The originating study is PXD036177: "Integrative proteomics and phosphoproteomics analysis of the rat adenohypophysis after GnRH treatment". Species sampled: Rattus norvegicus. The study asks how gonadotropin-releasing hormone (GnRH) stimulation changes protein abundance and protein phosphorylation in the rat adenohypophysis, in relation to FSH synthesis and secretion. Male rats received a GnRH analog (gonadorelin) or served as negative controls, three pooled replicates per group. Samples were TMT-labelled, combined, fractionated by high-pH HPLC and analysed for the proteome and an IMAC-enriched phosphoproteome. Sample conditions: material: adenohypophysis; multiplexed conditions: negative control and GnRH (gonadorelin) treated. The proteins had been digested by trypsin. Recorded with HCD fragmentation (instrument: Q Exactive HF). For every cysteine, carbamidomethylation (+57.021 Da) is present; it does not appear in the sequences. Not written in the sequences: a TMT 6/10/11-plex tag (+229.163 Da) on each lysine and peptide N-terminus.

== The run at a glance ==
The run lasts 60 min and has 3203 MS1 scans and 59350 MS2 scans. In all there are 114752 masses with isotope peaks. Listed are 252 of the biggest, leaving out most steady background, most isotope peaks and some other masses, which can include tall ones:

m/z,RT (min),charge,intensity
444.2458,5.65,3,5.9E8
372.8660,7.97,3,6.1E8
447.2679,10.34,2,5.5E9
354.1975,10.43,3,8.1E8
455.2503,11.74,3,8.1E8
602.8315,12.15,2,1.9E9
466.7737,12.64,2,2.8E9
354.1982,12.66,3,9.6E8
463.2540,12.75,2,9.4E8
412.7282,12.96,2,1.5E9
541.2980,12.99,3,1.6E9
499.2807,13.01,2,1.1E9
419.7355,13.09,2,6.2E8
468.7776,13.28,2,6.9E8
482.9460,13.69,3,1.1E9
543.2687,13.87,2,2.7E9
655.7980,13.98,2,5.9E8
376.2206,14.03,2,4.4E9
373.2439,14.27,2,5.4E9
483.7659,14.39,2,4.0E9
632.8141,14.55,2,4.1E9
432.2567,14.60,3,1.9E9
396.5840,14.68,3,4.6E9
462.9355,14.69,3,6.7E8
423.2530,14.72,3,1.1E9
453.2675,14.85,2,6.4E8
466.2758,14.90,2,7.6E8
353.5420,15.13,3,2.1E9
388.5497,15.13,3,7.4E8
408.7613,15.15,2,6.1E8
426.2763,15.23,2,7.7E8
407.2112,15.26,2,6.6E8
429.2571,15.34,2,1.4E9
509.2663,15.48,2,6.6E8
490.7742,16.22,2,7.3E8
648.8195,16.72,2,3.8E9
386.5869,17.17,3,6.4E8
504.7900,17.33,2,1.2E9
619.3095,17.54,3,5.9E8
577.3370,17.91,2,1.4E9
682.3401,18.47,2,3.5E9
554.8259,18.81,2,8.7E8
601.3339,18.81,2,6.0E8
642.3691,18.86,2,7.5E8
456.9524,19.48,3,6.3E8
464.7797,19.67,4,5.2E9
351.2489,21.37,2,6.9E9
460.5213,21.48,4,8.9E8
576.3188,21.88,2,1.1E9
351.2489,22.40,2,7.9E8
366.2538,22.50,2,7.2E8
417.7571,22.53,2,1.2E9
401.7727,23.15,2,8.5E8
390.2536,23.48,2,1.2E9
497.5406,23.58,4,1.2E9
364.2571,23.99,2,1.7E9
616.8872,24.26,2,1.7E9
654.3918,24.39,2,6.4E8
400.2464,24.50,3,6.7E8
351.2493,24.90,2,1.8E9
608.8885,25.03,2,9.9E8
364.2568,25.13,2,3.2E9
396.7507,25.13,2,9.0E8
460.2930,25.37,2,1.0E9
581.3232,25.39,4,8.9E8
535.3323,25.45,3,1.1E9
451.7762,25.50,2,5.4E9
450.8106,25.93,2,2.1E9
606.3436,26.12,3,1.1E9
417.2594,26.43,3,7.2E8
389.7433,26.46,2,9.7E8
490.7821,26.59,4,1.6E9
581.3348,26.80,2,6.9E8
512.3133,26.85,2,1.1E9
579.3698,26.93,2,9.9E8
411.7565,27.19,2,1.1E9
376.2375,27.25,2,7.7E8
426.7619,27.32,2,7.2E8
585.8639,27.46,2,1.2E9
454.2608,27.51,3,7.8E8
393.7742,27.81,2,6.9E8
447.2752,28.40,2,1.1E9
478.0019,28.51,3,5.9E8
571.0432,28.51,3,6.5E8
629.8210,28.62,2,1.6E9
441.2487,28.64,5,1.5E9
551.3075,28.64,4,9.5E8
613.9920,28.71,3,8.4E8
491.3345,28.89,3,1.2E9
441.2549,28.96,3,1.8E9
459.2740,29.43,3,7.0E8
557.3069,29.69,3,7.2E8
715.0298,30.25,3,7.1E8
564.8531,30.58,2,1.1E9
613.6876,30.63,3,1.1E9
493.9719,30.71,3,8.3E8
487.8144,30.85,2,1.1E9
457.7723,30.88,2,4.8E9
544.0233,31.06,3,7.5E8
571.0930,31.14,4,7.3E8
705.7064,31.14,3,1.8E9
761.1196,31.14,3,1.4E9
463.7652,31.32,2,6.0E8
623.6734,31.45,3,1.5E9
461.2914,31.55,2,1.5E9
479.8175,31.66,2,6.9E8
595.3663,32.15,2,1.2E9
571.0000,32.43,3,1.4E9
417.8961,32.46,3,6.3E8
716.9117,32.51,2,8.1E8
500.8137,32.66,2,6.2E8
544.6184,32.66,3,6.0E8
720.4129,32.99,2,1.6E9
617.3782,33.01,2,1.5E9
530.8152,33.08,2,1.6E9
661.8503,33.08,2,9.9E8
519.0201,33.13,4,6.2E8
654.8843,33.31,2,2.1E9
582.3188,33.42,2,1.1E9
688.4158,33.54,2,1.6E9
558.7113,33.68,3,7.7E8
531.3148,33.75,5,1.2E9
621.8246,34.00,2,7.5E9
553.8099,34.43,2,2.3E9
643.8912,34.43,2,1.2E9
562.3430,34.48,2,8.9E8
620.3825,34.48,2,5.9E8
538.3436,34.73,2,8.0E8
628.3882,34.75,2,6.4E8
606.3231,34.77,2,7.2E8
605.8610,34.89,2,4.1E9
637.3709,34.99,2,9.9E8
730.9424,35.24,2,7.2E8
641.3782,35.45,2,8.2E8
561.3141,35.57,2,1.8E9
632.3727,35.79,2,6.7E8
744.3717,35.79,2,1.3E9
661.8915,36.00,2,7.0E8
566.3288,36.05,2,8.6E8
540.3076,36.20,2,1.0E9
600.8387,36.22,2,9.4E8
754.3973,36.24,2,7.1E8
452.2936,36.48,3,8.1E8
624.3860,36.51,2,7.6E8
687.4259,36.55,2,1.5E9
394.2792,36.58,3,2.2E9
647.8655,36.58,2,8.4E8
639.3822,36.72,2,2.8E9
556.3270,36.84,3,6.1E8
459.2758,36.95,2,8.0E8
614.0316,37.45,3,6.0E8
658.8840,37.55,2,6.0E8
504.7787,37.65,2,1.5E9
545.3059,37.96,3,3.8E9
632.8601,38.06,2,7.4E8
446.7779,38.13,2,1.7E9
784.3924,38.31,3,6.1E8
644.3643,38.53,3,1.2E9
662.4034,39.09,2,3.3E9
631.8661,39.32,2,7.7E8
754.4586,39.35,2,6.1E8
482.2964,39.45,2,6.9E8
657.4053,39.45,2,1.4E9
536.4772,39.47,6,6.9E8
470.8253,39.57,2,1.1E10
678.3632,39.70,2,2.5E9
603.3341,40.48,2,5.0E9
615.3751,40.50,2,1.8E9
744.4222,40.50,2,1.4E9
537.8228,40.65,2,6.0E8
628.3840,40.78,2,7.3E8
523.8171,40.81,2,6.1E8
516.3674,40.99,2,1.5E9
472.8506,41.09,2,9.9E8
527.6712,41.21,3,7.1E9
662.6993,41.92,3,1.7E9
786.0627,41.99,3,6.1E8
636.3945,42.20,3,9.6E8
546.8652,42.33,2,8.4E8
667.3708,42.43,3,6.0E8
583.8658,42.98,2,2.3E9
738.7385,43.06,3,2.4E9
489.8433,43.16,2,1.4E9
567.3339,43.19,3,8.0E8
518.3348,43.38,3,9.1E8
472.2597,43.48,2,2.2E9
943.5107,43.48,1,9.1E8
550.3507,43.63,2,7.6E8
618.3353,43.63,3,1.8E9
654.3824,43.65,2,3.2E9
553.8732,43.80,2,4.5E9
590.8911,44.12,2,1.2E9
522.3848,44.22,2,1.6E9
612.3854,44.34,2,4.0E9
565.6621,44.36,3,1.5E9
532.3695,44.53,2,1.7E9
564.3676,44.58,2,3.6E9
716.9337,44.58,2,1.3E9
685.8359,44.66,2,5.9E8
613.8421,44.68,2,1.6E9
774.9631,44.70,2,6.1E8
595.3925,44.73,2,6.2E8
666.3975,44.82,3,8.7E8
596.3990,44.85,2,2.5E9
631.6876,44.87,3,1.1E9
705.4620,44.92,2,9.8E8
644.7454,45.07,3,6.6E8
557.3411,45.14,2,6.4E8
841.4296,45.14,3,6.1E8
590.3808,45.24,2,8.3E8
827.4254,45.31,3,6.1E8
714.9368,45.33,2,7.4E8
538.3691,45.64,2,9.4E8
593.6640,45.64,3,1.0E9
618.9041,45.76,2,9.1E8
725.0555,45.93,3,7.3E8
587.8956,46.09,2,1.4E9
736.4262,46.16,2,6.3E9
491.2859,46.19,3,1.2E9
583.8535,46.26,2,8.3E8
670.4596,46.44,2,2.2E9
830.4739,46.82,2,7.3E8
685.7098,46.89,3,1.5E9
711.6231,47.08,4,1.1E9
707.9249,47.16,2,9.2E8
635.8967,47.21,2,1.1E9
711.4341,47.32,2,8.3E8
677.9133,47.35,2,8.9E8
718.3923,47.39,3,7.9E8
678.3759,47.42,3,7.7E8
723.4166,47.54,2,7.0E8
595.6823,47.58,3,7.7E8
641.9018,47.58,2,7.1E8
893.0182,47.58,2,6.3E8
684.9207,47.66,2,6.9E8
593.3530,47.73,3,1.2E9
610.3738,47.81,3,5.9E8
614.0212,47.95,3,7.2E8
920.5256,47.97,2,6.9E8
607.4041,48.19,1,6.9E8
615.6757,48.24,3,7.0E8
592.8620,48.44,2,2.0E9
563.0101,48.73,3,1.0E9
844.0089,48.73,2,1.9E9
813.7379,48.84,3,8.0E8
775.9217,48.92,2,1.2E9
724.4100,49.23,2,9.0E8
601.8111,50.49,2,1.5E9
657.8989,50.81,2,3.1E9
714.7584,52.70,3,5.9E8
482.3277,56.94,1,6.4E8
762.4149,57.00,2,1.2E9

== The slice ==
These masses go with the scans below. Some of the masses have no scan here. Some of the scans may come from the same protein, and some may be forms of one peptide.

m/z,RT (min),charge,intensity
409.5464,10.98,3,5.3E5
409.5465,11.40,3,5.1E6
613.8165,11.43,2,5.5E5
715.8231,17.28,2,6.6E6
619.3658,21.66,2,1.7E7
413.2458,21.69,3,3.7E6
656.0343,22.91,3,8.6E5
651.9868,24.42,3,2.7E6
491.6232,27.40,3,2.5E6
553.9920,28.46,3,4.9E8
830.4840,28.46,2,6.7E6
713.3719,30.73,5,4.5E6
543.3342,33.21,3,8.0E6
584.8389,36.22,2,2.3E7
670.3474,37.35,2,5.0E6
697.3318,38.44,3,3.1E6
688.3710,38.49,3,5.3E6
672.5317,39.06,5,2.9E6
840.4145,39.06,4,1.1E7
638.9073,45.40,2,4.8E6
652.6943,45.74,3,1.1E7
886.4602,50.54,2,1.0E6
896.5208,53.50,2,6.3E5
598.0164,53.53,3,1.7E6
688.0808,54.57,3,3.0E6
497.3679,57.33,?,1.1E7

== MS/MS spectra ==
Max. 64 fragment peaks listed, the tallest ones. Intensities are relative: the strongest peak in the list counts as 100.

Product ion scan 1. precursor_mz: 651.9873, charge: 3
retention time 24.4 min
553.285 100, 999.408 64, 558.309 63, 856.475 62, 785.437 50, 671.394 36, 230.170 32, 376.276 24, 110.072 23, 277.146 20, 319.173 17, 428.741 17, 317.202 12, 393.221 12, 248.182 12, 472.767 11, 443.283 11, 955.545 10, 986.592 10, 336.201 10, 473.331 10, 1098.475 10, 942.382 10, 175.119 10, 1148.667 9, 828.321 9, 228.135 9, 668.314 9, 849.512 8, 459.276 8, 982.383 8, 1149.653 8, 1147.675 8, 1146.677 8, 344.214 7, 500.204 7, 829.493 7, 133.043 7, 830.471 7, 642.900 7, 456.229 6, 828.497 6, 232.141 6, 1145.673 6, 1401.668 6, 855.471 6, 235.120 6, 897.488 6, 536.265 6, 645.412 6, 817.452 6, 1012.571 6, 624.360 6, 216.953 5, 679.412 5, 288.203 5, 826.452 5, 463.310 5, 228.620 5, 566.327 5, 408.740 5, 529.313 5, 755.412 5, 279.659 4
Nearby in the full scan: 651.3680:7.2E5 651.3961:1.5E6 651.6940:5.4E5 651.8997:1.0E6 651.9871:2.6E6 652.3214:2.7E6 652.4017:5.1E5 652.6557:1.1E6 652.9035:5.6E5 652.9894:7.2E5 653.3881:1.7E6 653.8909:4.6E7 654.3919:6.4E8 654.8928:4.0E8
Peptide call: NVDLNAVGNCDPHSGR 0.99
Source protein: Laminin subunit gamma 3 (Lamc3, A0ABK0LIN4)
Explained peaks: y1 = 175.119, y2 = 232.141, y3 = 319.173, y4 = 456.229, y4^2+ = 228.620, y5 = 553.285, y5^2+ = 277.146, y6 = 668.314, y8 = 942.382, y9 = 999.408, y9^2+ = 500.204, y10 = 1098.475, b1 = 344.214, b2 = 443.283, b3 = 558.309, b4 = 671.394, b5 = 785.437, b6 = 856.475, b7 = 955.545, b8 = 1012.571, b11 = 1401.668, y9-NH3 = 982.383, int(LN) = 228.135, int(PH) = 235.120, immonium H = 110.072, immonium C(cam) = 133.043, intact tag = 230.170

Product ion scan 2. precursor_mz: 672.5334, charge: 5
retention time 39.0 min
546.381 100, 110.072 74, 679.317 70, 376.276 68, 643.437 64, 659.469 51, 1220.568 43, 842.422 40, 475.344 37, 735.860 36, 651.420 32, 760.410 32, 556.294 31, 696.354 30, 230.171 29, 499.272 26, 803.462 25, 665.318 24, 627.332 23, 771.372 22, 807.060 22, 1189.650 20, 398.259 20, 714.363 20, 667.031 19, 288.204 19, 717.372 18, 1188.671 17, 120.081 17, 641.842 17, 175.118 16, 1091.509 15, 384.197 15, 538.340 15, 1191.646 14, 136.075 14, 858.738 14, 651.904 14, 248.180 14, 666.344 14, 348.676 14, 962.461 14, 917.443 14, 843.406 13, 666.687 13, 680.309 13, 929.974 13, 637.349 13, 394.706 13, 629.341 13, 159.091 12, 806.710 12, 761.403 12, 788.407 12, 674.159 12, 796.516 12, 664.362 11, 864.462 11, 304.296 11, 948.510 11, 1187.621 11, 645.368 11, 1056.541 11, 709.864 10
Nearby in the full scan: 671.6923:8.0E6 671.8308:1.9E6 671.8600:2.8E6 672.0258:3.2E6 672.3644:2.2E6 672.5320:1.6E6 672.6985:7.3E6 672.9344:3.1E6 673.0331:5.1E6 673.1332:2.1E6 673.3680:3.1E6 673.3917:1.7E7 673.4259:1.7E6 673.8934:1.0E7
Peptide call: GPN[Deamidated]GASAGVAAQHSQCFAAWYGHCPGLK 0.85
Source protein: Pyruvate dehydrogenase E1 component subunit beta, mitochondrial (Pdhb, P49432)
Explained peaks: y1 = 376.276, y3 = 546.381, y4 = 643.437, y5 = 803.462, y14^2+ = 962.461, b3 = 499.272, b4 = 556.294, b5 = 627.332, b6 = 714.363, b8 = 842.422, b6-H2O = 696.354, b20-NH3^2+ = 1091.509, immonium H = 110.072, immonium F = 120.081, immonium Y = 136.075, immonium W = 159.091, intact tag = 230.171

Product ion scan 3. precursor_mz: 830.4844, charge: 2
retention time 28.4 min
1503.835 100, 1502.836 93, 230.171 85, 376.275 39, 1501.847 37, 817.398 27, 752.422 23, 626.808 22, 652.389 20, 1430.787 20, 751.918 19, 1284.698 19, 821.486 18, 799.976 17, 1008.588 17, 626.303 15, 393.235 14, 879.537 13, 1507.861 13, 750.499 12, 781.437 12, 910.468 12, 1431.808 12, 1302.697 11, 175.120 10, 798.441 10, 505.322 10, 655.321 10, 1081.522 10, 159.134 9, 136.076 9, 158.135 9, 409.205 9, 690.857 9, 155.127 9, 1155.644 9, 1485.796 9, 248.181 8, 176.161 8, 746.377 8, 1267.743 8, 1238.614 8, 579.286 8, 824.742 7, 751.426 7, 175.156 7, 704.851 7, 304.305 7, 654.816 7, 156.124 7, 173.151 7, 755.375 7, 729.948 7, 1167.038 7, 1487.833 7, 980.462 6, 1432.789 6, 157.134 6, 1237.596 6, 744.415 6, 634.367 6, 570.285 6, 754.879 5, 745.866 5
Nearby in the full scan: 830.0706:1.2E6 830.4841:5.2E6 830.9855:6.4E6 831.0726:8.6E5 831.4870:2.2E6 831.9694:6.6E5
Peptide call: YKEEFEK 0.99
Source protein: LIM and SH3 domain protein 1 (Lasp1, Q99MZ8)
Explained peaks: y1 = 376.275, y2 = 505.322, y3 = 652.389, y4 = 781.437, y5 = 910.468, y6 = 1267.743, y6^2+ = 634.367, b1 = 393.235, b2 = 750.499, b3 = 879.537, b4 = 1008.588, b5 = 1155.644, b6 = 1284.698, parent-H2O^2+ = 821.486, immonium Y = 136.076, intact tag = 230.171

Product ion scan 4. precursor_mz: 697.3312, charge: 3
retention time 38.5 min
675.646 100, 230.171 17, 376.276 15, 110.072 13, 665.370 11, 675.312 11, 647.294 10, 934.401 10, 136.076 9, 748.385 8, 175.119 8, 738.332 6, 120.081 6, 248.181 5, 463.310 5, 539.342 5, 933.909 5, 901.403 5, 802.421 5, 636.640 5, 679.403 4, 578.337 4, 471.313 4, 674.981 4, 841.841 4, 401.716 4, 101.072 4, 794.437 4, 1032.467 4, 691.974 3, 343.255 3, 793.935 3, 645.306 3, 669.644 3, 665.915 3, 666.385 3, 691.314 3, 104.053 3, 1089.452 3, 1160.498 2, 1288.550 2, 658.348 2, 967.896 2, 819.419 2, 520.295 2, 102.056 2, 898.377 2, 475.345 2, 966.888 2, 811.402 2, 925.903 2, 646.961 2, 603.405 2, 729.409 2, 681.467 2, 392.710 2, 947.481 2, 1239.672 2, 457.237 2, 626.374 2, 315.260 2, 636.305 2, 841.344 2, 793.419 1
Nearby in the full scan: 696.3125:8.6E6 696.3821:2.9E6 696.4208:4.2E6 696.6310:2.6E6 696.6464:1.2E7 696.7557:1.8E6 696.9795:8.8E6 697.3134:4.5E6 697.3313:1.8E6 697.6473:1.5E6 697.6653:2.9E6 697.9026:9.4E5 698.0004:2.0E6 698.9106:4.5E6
Peptide call: DFMDYMGAQHSDSK 0.99
Source protein: Ribosomal oxygenase 1 (Riox1, D3ZU57)
Explained peaks: y1 = 376.276, y2 = 463.310, y3 = 578.337, y4 = 665.370, y5 = 802.421, y5^2+ = 401.716, b4 = 738.332, b5 = 901.403, b7 = 1089.452, b8 = 1160.498, b9 = 1288.550, y5-H2O^2+ = 392.710, y6-NH3^2+ = 457.237, immonium Q = 101.072, immonium M = 104.053, immonium H = 110.072, immonium F = 120.081, immonium Y = 136.076, intact tag = 230.171

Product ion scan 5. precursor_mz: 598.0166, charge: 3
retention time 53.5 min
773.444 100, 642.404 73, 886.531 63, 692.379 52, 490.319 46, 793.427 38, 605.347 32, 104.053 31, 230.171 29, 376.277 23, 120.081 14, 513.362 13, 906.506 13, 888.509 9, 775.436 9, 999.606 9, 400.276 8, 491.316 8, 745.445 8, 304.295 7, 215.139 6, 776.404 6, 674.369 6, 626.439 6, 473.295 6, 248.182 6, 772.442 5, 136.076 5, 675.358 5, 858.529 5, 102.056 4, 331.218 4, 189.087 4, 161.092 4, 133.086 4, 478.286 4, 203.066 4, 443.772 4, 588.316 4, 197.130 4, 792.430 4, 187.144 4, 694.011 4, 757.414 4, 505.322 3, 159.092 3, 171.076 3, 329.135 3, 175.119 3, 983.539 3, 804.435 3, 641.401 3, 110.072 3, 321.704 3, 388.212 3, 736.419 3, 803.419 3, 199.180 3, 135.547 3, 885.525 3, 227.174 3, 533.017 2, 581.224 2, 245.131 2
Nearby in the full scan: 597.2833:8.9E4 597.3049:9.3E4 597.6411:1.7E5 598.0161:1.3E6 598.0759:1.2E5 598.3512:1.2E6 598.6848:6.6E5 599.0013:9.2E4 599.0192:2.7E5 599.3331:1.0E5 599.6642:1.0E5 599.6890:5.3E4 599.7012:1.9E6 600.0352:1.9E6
Peptide call: GIIEMLLTSDNK 0.99
Source protein: Beta-galactosidase (Glb1l2, A0A8I5Y144)
Explained peaks: y1 = 376.277, y2 = 490.319, y3 = 605.347, y4 = 692.379, y5 = 793.427, y6 = 906.506, b2 = 400.276, b3 = 513.362, b4 = 642.404, b5 = 773.444, b6 = 886.531, b7 = 999.606, y2-NH3 = 473.295, y3-NH3 = 588.316, y4-H2O = 674.369, y4-NH3 = 675.358, y5-NH3 = 776.404, y5-H2O^2+ = 388.212, a5 = 745.445, a6 = 858.529, int(TS-CO) = 161.092, int(TS-H2O) = 171.076, int(LT-CO) = 187.144, int(TS) = 189.087, int(LT-H2O) = 197.130, int(II-CO) = 199.180, int(SD) = 203.066, int(LT) = 215.139, int(II) = 227.174, int(ML) = 245.131, immonium E = 102.056, immonium M = 104.053, intact tag = 230.171

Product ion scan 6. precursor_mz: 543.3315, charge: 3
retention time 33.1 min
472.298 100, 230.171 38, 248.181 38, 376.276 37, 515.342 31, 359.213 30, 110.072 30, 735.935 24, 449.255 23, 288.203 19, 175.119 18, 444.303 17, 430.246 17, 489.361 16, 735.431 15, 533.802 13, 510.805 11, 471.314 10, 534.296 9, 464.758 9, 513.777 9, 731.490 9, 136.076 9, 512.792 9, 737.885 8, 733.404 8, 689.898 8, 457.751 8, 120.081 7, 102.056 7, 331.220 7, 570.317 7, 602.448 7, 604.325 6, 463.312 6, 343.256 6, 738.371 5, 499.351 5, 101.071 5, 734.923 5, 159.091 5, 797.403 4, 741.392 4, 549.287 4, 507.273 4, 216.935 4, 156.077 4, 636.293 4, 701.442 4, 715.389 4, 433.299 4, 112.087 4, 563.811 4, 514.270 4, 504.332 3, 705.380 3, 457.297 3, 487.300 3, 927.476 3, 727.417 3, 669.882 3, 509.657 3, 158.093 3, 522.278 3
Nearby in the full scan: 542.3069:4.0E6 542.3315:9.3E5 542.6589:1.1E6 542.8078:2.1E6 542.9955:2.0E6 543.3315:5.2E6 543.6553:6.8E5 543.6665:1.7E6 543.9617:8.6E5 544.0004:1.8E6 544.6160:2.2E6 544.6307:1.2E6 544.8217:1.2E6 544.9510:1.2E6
Peptide call: IRPGEDELLK 0.99
Source protein: Mediator complex subunit 12 (Med12, A0A096MKF8)
Explained peaks: y1 = 376.276, y2 = 489.361, y3 = 602.448, y4 = 731.490, b1 = 343.256, b2 = 499.351, b6^2+ = 449.255, b7^2+ = 513.777, b8^2+ = 570.317, immonium E = 102.056, immonium R-NH3 = 112.087, intact tag = 230.171

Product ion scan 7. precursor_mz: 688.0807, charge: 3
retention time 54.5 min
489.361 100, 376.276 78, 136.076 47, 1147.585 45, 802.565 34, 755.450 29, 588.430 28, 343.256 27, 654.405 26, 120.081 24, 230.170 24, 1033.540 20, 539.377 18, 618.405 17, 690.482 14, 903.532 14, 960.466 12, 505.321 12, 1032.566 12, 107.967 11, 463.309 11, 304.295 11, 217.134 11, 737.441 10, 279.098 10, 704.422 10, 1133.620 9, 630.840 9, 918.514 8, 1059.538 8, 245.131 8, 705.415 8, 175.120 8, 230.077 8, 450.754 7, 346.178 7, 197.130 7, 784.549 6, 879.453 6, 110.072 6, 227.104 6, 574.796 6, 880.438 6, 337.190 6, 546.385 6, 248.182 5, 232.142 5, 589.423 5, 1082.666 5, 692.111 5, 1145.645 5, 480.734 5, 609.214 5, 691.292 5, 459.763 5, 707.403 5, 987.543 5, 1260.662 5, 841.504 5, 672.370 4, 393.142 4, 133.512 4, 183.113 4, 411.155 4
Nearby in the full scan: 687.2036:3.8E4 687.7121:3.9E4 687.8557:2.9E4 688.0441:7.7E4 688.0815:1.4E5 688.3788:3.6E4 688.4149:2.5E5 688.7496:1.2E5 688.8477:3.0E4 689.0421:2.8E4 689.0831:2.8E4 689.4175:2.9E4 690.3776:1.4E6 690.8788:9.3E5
Peptide call: IPVDTYN[Deamidated]NILTVLK 0.80; alternatively IPVDTYNN[Deamidated]ILTVLK 0.15
Source protein: Vacuolar protein sorting-associated protein 35 (Vps35, A0A8I6AI89)
Explained peaks (best match): y1 = 376.276, y2 = 489.361, y3 = 588.430, y5 = 802.565, b1 = 343.256, b3 = 539.377, b4 = 654.405, b5 = 755.450, b6 = 918.514, b7 = 1033.540, b8 = 1147.585, b9 = 1260.662, y5-H2O = 784.549, b5-H2O = 737.441, int(PV) = 197.130, int(N[Deamidated]N) = 230.077, int(YN[Deamidated]) = 279.098, int(YN[Deamidated]N) = 393.142, int(PVDTYN[Deamidated]) = 691.292, immonium Y = 136.076, intact tag = 230.170

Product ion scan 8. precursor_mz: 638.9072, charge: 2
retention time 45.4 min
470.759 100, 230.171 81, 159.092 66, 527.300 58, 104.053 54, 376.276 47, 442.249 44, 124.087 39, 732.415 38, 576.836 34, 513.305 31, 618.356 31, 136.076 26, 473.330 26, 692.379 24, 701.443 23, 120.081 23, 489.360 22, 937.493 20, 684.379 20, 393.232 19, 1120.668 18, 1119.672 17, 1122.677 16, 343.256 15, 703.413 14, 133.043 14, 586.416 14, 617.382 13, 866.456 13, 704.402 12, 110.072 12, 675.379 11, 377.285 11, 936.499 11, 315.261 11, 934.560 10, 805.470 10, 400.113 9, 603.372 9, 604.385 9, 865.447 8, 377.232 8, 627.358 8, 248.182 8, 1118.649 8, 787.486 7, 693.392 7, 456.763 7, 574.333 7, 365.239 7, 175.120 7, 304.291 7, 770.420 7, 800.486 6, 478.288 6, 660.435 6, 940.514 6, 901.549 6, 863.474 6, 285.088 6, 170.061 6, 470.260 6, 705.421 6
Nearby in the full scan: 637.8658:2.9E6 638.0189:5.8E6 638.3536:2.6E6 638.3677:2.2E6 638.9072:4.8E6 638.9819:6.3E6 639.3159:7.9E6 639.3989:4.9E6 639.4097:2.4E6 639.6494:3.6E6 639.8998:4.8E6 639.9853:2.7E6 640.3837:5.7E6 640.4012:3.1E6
Peptide call: LFNSPLK 0.50; alternatively IFGLGPSK 0.05; alternatively LFSPNIK 0.05
Explained peaks (best match): y1 = 376.276, y2 = 489.360, y3 = 586.416, y5 = 787.486, y6 = 934.560, b1 = 343.256, b6 = 901.549, a1 = 315.261, immonium F = 120.081, intact tag = 230.171

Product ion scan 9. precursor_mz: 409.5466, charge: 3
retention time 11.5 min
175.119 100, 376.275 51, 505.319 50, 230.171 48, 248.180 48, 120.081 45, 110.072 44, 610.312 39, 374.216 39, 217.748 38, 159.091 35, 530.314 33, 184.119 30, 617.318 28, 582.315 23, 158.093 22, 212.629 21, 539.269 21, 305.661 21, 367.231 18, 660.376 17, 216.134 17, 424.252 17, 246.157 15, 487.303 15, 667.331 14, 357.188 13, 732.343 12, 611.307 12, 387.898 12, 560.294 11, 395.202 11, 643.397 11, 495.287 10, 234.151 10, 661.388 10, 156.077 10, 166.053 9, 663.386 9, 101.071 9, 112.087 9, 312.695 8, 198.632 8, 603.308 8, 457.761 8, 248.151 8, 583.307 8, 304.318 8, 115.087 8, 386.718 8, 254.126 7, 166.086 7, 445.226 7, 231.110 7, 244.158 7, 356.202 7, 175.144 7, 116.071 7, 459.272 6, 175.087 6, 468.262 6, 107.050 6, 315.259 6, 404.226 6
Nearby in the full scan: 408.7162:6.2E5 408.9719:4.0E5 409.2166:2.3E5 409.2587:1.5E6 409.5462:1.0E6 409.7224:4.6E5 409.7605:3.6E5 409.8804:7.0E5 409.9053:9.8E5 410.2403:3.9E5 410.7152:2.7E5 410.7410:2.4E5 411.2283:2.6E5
Peptide call: HGADGWQAR 0.99
Source protein: Laminin subunit gamma 3 (Lamc3, A0ABK0LIN4)
Explained peaks: y1 = 175.119, y2 = 246.157, y3 = 374.216, y4 = 560.294, y5 = 617.318, y6 = 732.343, b1 = 367.231, b1^2+ = 184.119, b2 = 424.252, b2^2+ = 212.629, b3 = 495.287, b3^2+ = 248.151, b4 = 610.312, b4^2+ = 305.661, b5 = 667.331, y1-NH3 = 158.093, y3-H2O = 356.202, y3-NH3 = 357.188, immonium Q = 101.071, immonium H = 110.072, immonium R-NH3 = 112.087, immonium W = 159.091, intact tag = 230.171

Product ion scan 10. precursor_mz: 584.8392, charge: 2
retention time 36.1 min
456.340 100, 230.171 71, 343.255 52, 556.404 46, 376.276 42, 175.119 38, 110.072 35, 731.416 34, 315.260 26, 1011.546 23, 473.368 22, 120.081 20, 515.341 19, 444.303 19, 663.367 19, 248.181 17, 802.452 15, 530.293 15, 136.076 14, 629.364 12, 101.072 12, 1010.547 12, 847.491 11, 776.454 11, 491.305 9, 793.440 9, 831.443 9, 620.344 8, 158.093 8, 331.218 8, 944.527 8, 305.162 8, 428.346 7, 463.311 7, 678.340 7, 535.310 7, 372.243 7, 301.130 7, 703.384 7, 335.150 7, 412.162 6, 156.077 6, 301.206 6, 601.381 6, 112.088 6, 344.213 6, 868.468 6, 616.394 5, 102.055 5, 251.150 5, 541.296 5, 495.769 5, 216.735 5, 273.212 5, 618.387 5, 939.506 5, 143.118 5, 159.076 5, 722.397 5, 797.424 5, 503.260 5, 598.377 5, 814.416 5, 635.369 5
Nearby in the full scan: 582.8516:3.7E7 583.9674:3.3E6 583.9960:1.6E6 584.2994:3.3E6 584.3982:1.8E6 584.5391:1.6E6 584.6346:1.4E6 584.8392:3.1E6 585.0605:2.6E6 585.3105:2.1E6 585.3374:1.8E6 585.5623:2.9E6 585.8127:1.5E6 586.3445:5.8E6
Peptide call: AAYQLAFR 0.99
Source protein: Vacuolar protein sorting-associated protein 35 (Vps35, A0A8I6AI89)
Explained peaks: y1 = 175.119, y6 = 797.424, y7 = 868.468, b1 = 301.206, b2 = 372.243, b3 = 535.310, b4 = 663.367, b5 = 776.454, b6 = 847.491, y1-NH3 = 158.093, y2-NH3 = 305.162, a1 = 273.212, a4 = 635.369, immonium Q = 101.072, immonium R-NH3 = 112.088, immonium F = 120.081, immonium Y = 136.076, intact tag = 230.171

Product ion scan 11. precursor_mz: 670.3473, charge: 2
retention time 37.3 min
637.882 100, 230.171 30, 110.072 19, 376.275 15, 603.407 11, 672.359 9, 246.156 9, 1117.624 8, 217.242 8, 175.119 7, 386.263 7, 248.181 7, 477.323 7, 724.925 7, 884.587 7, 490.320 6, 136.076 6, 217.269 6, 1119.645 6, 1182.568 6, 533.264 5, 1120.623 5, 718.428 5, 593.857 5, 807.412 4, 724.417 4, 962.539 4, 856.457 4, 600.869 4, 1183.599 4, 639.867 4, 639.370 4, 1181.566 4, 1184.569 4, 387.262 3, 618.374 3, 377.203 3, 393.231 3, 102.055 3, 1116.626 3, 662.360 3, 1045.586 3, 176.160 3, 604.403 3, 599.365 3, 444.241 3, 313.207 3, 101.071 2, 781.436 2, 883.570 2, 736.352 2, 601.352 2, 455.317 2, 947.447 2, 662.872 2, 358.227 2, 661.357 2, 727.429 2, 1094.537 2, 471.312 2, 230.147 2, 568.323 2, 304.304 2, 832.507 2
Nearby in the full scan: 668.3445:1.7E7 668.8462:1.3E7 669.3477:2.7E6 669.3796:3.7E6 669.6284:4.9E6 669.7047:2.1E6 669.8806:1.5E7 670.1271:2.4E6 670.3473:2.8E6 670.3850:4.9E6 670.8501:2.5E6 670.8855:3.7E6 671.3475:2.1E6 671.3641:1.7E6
Peptide call: YWLDASEAR 0.90
Source protein: Nuclear receptor binding protein 2 (Nrbp2, D3ZA69)
Explained peaks: y1 = 175.119, y2 = 246.156, y5 = 533.264, y8 = 947.447, b1 = 393.231, b4 = 807.412, b7 = 1094.537, immonium E = 102.055, immonium Y = 136.076, intact tag = 230.171
Likely also present: QLQQELQEYQNK [z=3] - y1 = 376.275, b2 = 471.312, b3 = 599.365, y3 = 618.374, b4 = 727.429, y4 = 781.436

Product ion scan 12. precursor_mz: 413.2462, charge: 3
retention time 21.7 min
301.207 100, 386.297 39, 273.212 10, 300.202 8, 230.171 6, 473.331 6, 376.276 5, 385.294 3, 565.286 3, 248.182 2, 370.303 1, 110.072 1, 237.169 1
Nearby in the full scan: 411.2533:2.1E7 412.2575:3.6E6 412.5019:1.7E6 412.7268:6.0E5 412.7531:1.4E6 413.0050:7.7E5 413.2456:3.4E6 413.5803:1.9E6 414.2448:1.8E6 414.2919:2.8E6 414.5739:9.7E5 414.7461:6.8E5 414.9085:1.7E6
Peptide call: TSM[Oxidation]LSPK 0.90
Source protein: Vacuolar protein sorting-associated protein 35 (Vps35, A0A8I6AI89)
Explained peaks: y1 = 376.276, y2 = 473.331, y2^2+ = 237.169, b3 = 565.286, intact tag = 230.171

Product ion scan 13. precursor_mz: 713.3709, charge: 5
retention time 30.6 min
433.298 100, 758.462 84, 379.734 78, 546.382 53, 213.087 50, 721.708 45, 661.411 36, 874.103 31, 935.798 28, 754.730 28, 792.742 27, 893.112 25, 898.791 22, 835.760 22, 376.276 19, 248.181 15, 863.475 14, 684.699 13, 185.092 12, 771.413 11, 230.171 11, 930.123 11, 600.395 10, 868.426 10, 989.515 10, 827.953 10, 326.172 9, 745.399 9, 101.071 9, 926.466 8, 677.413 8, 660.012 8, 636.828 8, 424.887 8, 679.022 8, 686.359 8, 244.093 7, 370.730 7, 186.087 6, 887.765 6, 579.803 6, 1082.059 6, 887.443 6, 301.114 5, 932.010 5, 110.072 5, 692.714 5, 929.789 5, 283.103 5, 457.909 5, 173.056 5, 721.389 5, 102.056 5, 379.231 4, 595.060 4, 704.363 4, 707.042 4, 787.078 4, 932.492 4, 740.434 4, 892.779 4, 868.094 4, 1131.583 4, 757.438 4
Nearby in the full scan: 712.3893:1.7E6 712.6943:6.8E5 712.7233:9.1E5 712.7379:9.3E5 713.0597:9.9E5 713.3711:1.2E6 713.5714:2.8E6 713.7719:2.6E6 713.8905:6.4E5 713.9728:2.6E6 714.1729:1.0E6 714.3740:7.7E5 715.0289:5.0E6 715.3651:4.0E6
Peptide call: unassigned

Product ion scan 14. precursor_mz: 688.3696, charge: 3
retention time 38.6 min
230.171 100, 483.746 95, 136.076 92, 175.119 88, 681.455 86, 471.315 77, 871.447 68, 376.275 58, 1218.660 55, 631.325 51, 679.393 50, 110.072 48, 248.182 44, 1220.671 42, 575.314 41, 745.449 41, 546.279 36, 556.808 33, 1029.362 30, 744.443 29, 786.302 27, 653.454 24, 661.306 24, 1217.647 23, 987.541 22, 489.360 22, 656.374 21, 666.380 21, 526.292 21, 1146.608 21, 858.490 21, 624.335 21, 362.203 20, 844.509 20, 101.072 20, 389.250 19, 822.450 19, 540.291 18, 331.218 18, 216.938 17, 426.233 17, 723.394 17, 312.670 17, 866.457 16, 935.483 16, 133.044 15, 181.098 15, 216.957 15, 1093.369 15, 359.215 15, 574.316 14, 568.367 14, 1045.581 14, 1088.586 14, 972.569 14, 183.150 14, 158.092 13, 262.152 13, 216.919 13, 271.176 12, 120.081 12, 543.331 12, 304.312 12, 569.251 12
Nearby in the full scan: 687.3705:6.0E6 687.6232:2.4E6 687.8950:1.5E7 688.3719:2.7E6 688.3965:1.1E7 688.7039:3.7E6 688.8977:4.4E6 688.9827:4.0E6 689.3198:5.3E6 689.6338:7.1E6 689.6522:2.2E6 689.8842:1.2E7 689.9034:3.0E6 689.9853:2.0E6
Peptide call: EQHVQDIIPIN[Deamidated]SHFR 0.99
Source protein: Inositol polyphosphate 5-phosphatase OCRL (Ocrl, D3ZGS3)
Explained peaks: y1 = 175.119, y4 = 546.279, y5 = 661.306, y7 = 871.447, b1 = 359.215, b3 = 624.335, b3^2+ = 312.670, b4 = 723.394, b4^2+ = 362.203, b5^2+ = 426.233, b6^2+ = 483.746, b7^2+ = 540.291, y1-NH3 = 158.092, a1 = 331.218, immonium Q = 101.072, immonium H = 110.072, immonium F = 120.081, intact tag = 230.171

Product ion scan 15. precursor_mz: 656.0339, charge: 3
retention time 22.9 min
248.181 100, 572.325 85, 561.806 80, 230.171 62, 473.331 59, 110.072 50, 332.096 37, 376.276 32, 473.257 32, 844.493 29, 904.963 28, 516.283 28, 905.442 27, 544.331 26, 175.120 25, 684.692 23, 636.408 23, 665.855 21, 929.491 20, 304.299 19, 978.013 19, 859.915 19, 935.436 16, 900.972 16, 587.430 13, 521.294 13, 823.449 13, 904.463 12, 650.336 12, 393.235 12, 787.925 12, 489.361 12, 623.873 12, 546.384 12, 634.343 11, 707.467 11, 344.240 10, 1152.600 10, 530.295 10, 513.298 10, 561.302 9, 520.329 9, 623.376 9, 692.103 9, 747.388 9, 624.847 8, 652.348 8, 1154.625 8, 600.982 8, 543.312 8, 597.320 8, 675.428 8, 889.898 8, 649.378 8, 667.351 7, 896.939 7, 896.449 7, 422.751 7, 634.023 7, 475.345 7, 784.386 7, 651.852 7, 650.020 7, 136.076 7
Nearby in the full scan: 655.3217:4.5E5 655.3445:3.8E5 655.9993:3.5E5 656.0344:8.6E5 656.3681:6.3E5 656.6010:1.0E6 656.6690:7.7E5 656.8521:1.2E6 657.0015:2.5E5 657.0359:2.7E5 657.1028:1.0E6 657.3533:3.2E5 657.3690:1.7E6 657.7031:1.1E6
Peptide call: KPYCN[Deamidated]AHYPK 0.98
Source protein: LIM and SH3 domain protein 1 (Lasp1, Q99MZ8)
Explained peaks: y1 = 376.276, y2 = 473.331, y5 = 844.493, y5^2+ = 422.751, b1 = 587.430, b5^2+ = 561.806, b6^2+ = 597.320, b7^2+ = 665.855, b8^2+ = 747.388, immonium H = 110.072, immonium Y = 136.076, intact tag = 230.171

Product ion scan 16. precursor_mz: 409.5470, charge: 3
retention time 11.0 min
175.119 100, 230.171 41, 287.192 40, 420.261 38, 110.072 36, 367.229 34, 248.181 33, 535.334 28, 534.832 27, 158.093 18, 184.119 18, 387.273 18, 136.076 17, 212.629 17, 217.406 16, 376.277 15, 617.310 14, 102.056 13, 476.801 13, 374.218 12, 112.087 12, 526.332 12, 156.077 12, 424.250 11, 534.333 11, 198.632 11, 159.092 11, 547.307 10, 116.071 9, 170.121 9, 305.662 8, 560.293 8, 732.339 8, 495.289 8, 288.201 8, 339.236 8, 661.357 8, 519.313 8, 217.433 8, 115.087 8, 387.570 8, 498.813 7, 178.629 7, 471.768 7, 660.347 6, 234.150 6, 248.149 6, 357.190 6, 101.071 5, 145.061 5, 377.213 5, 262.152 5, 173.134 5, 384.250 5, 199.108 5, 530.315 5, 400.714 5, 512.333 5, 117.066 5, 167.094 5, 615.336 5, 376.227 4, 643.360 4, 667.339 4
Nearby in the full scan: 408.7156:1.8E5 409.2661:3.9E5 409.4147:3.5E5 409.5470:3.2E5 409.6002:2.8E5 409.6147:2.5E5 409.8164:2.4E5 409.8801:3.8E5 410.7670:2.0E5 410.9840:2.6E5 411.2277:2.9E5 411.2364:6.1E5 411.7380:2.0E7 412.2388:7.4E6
Same precursor as scan 9. Recurring here: that scan's b3^2+, b4^2+, b5, y1, y3, y4, y5 and y6.
Peptide call: HGADGWQAR 0.99
Source protein: Laminin subunit gamma 3 (Lamc3, A0ABK0LIN4)
Explained peaks: y1 = 175.119, y3 = 374.218, y4 = 560.293, y5 = 617.310, y6 = 732.339, b1 = 367.229, b1^2+ = 184.119, b2 = 424.250, b2^2+ = 212.629, b3 = 495.289, b3^2+ = 248.149, b4^2+ = 305.662, b5 = 667.339, y1-NH3 = 158.093, y3-NH3 = 357.190, a1 = 339.236, immonium Q = 101.071, immonium H = 110.072, immonium R-NH3 = 112.087, immonium W = 159.092, intact tag = 230.171

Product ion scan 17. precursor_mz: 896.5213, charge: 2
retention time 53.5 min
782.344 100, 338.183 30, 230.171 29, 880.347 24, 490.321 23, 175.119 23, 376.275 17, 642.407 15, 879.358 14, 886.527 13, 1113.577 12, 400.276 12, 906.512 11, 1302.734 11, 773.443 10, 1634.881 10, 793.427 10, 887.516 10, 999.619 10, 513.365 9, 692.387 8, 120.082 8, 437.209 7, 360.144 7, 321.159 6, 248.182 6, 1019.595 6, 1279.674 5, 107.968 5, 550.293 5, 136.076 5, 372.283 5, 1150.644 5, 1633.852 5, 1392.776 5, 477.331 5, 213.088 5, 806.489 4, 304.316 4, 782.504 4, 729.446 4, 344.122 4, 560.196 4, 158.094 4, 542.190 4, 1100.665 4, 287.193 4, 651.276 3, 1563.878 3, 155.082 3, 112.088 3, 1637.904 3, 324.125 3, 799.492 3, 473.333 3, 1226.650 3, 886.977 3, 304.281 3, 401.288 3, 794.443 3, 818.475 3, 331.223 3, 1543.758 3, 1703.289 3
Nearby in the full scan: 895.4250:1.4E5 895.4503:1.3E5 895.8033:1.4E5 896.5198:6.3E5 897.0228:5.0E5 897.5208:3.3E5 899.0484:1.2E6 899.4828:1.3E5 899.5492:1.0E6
Same neutral mass as scan 5, at another charge and at about the same time. Shared peaks include that scan's b5, b6, b7, y1, y2, y4, y5 and y6.
Peptide call: GIIEMLLTSDNK 0.99
Source protein: Beta-galactosidase (Glb1l2, A0A8I5Y144)
Explained peaks: y1 = 376.275, y2 = 490.321, y4 = 692.387, y5 = 793.427, y6 = 906.512, y7 = 1019.595, y8 = 1150.644, y9 = 1279.674, y10 = 1392.776, b1 = 287.193, b2 = 400.276, b3 = 513.365, b4 = 642.407, b5 = 773.443, b6 = 886.527, b7 = 999.619, b8 = 1100.665, b10 = 1302.734, a2 = 372.283, parent-H2O^2+ = 887.516, intact tag = 230.171

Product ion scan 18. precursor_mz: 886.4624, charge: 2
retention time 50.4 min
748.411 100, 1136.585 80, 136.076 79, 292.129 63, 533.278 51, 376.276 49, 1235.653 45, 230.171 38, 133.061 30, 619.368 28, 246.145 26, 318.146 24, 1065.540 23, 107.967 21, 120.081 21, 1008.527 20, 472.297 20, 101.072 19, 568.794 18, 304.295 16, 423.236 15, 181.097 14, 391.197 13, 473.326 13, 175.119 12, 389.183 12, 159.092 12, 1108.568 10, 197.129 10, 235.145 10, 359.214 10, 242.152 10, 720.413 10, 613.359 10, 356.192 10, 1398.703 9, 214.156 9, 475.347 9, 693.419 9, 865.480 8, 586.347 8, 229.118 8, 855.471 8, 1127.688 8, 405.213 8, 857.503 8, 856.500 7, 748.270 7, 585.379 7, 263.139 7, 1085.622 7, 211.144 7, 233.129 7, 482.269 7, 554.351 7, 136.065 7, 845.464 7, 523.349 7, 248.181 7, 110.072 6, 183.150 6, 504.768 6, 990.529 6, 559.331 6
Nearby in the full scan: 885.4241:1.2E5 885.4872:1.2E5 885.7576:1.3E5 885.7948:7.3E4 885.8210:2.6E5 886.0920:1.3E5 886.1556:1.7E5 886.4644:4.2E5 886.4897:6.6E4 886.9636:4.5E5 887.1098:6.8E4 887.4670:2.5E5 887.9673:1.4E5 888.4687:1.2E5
Peptide call: ELFEPYGAVYQIN 0.99
Source protein: CUGBP Elav-like family member 2 (Celf2, Q792H5)
Explained peaks: y1 = 133.061, y2 = 246.145, b1 = 359.214, b2 = 472.297, b3 = 619.368, b4 = 748.411, b5 = 845.464, b6 = 1008.527, b7 = 1065.540, b8 = 1136.585, b9 = 1235.653, y2-NH3 = 229.118, y3-H2O = 356.192, a4 = 720.413, int(QI-CO) = 214.156, int(VY-CO) = 235.145, int(QI) = 242.152, int(VY) = 263.139, int(YQ) = 292.129, int(PYG) = 318.146, int(PYGA) = 389.183, int(VYQ) = 391.197, int(YQI) = 405.213, immonium Q = 101.072, immonium F = 120.081, immonium Y = 136.076, intact tag = 230.171

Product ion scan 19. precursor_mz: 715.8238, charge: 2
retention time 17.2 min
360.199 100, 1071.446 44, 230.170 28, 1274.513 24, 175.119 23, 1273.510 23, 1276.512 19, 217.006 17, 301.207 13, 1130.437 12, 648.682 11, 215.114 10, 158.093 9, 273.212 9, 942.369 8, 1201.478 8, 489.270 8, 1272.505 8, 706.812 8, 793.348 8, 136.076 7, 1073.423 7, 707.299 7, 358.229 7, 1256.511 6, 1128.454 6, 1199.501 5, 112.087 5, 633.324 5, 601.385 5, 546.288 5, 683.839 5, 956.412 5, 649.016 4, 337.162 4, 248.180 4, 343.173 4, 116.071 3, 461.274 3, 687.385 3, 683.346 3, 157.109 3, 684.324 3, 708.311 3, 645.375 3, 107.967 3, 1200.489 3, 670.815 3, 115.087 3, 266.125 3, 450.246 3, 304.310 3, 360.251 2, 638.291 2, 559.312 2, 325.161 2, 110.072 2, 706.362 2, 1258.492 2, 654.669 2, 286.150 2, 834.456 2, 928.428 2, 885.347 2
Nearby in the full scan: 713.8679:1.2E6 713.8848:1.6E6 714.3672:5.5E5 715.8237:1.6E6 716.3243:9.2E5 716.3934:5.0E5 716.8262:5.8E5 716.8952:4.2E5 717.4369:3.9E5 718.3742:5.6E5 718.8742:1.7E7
Peptide call: AGMGSCYDGAGR 0.99
Source protein: Laminin subunit gamma 3 (Lamc3, A0ABK0LIN4)
Explained peaks: y1 = 175.119, y4 = 360.199, y6 = 638.291, y8 = 885.347, y9 = 942.369, y10 = 1073.423, y11 = 1130.437, b1 = 301.207, b2 = 358.229, b3 = 489.270, b4 = 546.288, b5 = 633.324, b6 = 793.348, b7 = 956.412, b8 = 1071.446, b9 = 1128.454, b10 = 1199.501, b11 = 1256.511, y1-H2O = 157.109, y1-NH3 = 158.093, y2-NH3 = 215.114, y3-NH3 = 286.150, y4-NH3 = 343.173, a1 = 273.212, a3 = 461.274, a7 = 928.428, parent-H2O^2+ = 706.812, parent-NH3^2+ = 707.299, immonium R-NH3 = 112.087, immonium Y = 136.076, intact tag = 230.170

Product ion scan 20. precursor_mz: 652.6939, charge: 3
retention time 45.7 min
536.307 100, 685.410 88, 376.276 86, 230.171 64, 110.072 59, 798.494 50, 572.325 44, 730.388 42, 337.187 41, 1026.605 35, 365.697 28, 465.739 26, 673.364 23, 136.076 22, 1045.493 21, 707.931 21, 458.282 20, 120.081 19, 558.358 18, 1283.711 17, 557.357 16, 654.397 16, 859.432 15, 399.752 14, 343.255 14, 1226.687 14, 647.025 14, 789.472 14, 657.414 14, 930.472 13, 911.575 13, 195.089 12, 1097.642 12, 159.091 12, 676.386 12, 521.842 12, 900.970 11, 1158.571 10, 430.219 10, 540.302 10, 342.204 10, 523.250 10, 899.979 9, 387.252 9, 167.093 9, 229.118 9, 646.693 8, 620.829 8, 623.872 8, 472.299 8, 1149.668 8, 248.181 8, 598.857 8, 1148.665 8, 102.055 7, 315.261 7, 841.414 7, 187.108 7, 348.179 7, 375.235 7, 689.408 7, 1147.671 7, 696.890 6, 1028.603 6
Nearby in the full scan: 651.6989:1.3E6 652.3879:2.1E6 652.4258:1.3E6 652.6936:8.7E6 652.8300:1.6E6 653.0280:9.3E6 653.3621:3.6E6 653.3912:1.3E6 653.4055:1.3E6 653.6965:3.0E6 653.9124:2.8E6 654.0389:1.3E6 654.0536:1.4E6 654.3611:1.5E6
Peptide call: LDNILLDAEGHCK 0.99
Source protein: a variant or close relative of Protein kinase C epsilon type (Prkce, P09216)
Explained peaks: y1 = 376.276, y2 = 536.307, y3 = 673.364, y3^2+ = 337.187, y4 = 730.388, y4^2+ = 365.697, y5 = 859.432, y5^2+ = 430.219, y6 = 930.472, y6^2+ = 465.739, y7 = 1045.493, y7^2+ = 523.250, y8 = 1158.571, b1 = 343.255, b2 = 458.282, b3 = 572.325, b4 = 685.410, b5 = 798.494, b6 = 911.575, b7 = 1026.605, b8 = 1097.642, b9 = 1226.687, b10 = 1283.711, y5-H2O = 841.414, a1 = 315.261, a4 = 657.414, parent-H2O^3+ = 646.693, int(GH-CO) = 167.093, int(GH) = 195.089, int(LD) = 229.118, int(LLD) = 342.204, immonium E = 102.055, immonium H = 110.072, intact tag = 230.171, parent-H2O^3+ isotope = 647.025

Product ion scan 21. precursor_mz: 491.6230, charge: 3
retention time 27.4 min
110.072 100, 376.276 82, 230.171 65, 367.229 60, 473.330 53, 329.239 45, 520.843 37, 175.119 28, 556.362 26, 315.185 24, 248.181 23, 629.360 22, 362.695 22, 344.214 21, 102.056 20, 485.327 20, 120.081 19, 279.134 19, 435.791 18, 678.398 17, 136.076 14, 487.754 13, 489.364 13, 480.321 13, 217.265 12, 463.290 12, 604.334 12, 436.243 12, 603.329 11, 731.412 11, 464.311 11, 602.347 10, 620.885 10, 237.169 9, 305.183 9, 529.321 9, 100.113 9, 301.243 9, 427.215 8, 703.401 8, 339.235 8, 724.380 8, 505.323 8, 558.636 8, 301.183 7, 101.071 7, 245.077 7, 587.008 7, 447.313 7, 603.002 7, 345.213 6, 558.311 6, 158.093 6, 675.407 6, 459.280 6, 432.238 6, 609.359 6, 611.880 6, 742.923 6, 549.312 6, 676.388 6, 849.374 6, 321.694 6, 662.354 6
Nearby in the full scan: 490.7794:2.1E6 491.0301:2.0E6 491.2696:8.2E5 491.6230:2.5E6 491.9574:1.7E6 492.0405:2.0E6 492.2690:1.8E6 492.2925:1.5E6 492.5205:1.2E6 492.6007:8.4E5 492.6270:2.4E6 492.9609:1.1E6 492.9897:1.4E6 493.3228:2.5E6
Peptide call: VYHLEEPK 0.98
Source protein: Ribosomal oxygenase 1 (Riox1, D3ZU57)
Explained peaks: y1 = 376.276, y2 = 473.330, y2^2+ = 237.169, y4 = 731.412, b1 = 329.239, b3 = 629.360, b3^2+ = 315.185, a1 = 301.243, a2 = 464.311, immonium E = 102.056, immonium H = 110.072, immonium Y = 136.076, intact tag = 230.171

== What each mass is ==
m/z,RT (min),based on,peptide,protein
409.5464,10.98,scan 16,HGADGWQAR,Lamc3
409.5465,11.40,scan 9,HGADGWQAR,Lamc3
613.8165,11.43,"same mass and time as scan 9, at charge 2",HGADGWQAR,Lamc3
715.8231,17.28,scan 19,AGMGSCYDGAGR,Lamc3
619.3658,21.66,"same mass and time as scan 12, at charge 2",TSM[Oxidation]LSPK,Vps35
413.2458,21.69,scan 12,TSM[Oxidation]LSPK,Vps35
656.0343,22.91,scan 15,KPYCN[Deamidated]AHYPK,Lasp1
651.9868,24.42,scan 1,NVDLNAVGNCDPHSGR,Lamc3
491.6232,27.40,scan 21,VYHLEEPK,Riox1
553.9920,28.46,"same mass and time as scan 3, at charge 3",YKEEFEK,Lasp1
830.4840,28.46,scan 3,YKEEFEK,Lasp1
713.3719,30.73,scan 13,no label,-
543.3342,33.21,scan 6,IRPGEDELLK,Med12
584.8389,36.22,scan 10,AAYQLAFR,Vps35
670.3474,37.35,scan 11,YWLDASEAR,Nrbp2
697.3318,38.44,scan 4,DFMDYMGAQHSDSK,Riox1
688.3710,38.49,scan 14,EQHVQDIIPIN[Deamidated]SHFR,Ocrl
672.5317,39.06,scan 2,GPN[Deamidated]GASAGVAAQHSQCFAAWYGHCPGLK,Pdhb
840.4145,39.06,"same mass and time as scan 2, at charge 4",GPN[Deamidated]GASAGVAAQHSQCFAAWYGHCPGLK,Pdhb
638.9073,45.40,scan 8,LFNSPLK (only a guess),-
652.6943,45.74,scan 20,LDNILLDAEGHCK,a variant or close relative of Prkce
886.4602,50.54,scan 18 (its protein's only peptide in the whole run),ELFEPYGAVYQIN,Celf2 (rests on one peptide)
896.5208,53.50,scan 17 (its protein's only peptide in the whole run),GIIEMLLTSDNK,Glb1l2 (rests on one peptide)
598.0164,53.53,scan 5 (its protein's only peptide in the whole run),GIIEMLLTSDNK,Glb1l2 (rests on one peptide)
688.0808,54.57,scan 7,IPVDTYN[Deamidated]NILTVLK (site uncertain),Vps35
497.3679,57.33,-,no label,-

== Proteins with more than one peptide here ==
- Scans 1, 9, 16 and 19: 3 peptides of Laminin subunit gamma 3 (Lamc3, A0ABK0LIN4). These scans cover residues 80-91, 566-574 and 878-893 of its 1637 residues.
- Scans 3 and 15: 2 peptides of LIM and SH3 domain protein 1 (Lasp1, Q99MZ8). These scans cover residues 50-59 and 86-92 of its 263 residues.
- Scans 4 and 21: 2 peptides of Ribosomal oxygenase 1 (Riox1, D3ZU57). These scans cover residues 413-426 and 532-539 of its 597 residues.
- Scans 7, 10 and 12: 3 peptides of Vacuolar protein sorting-associated protein 35 (Vps35, A0A8I6AI89). These scans cover residues 55-61, 404-417 and 535-542 of its 796 residues.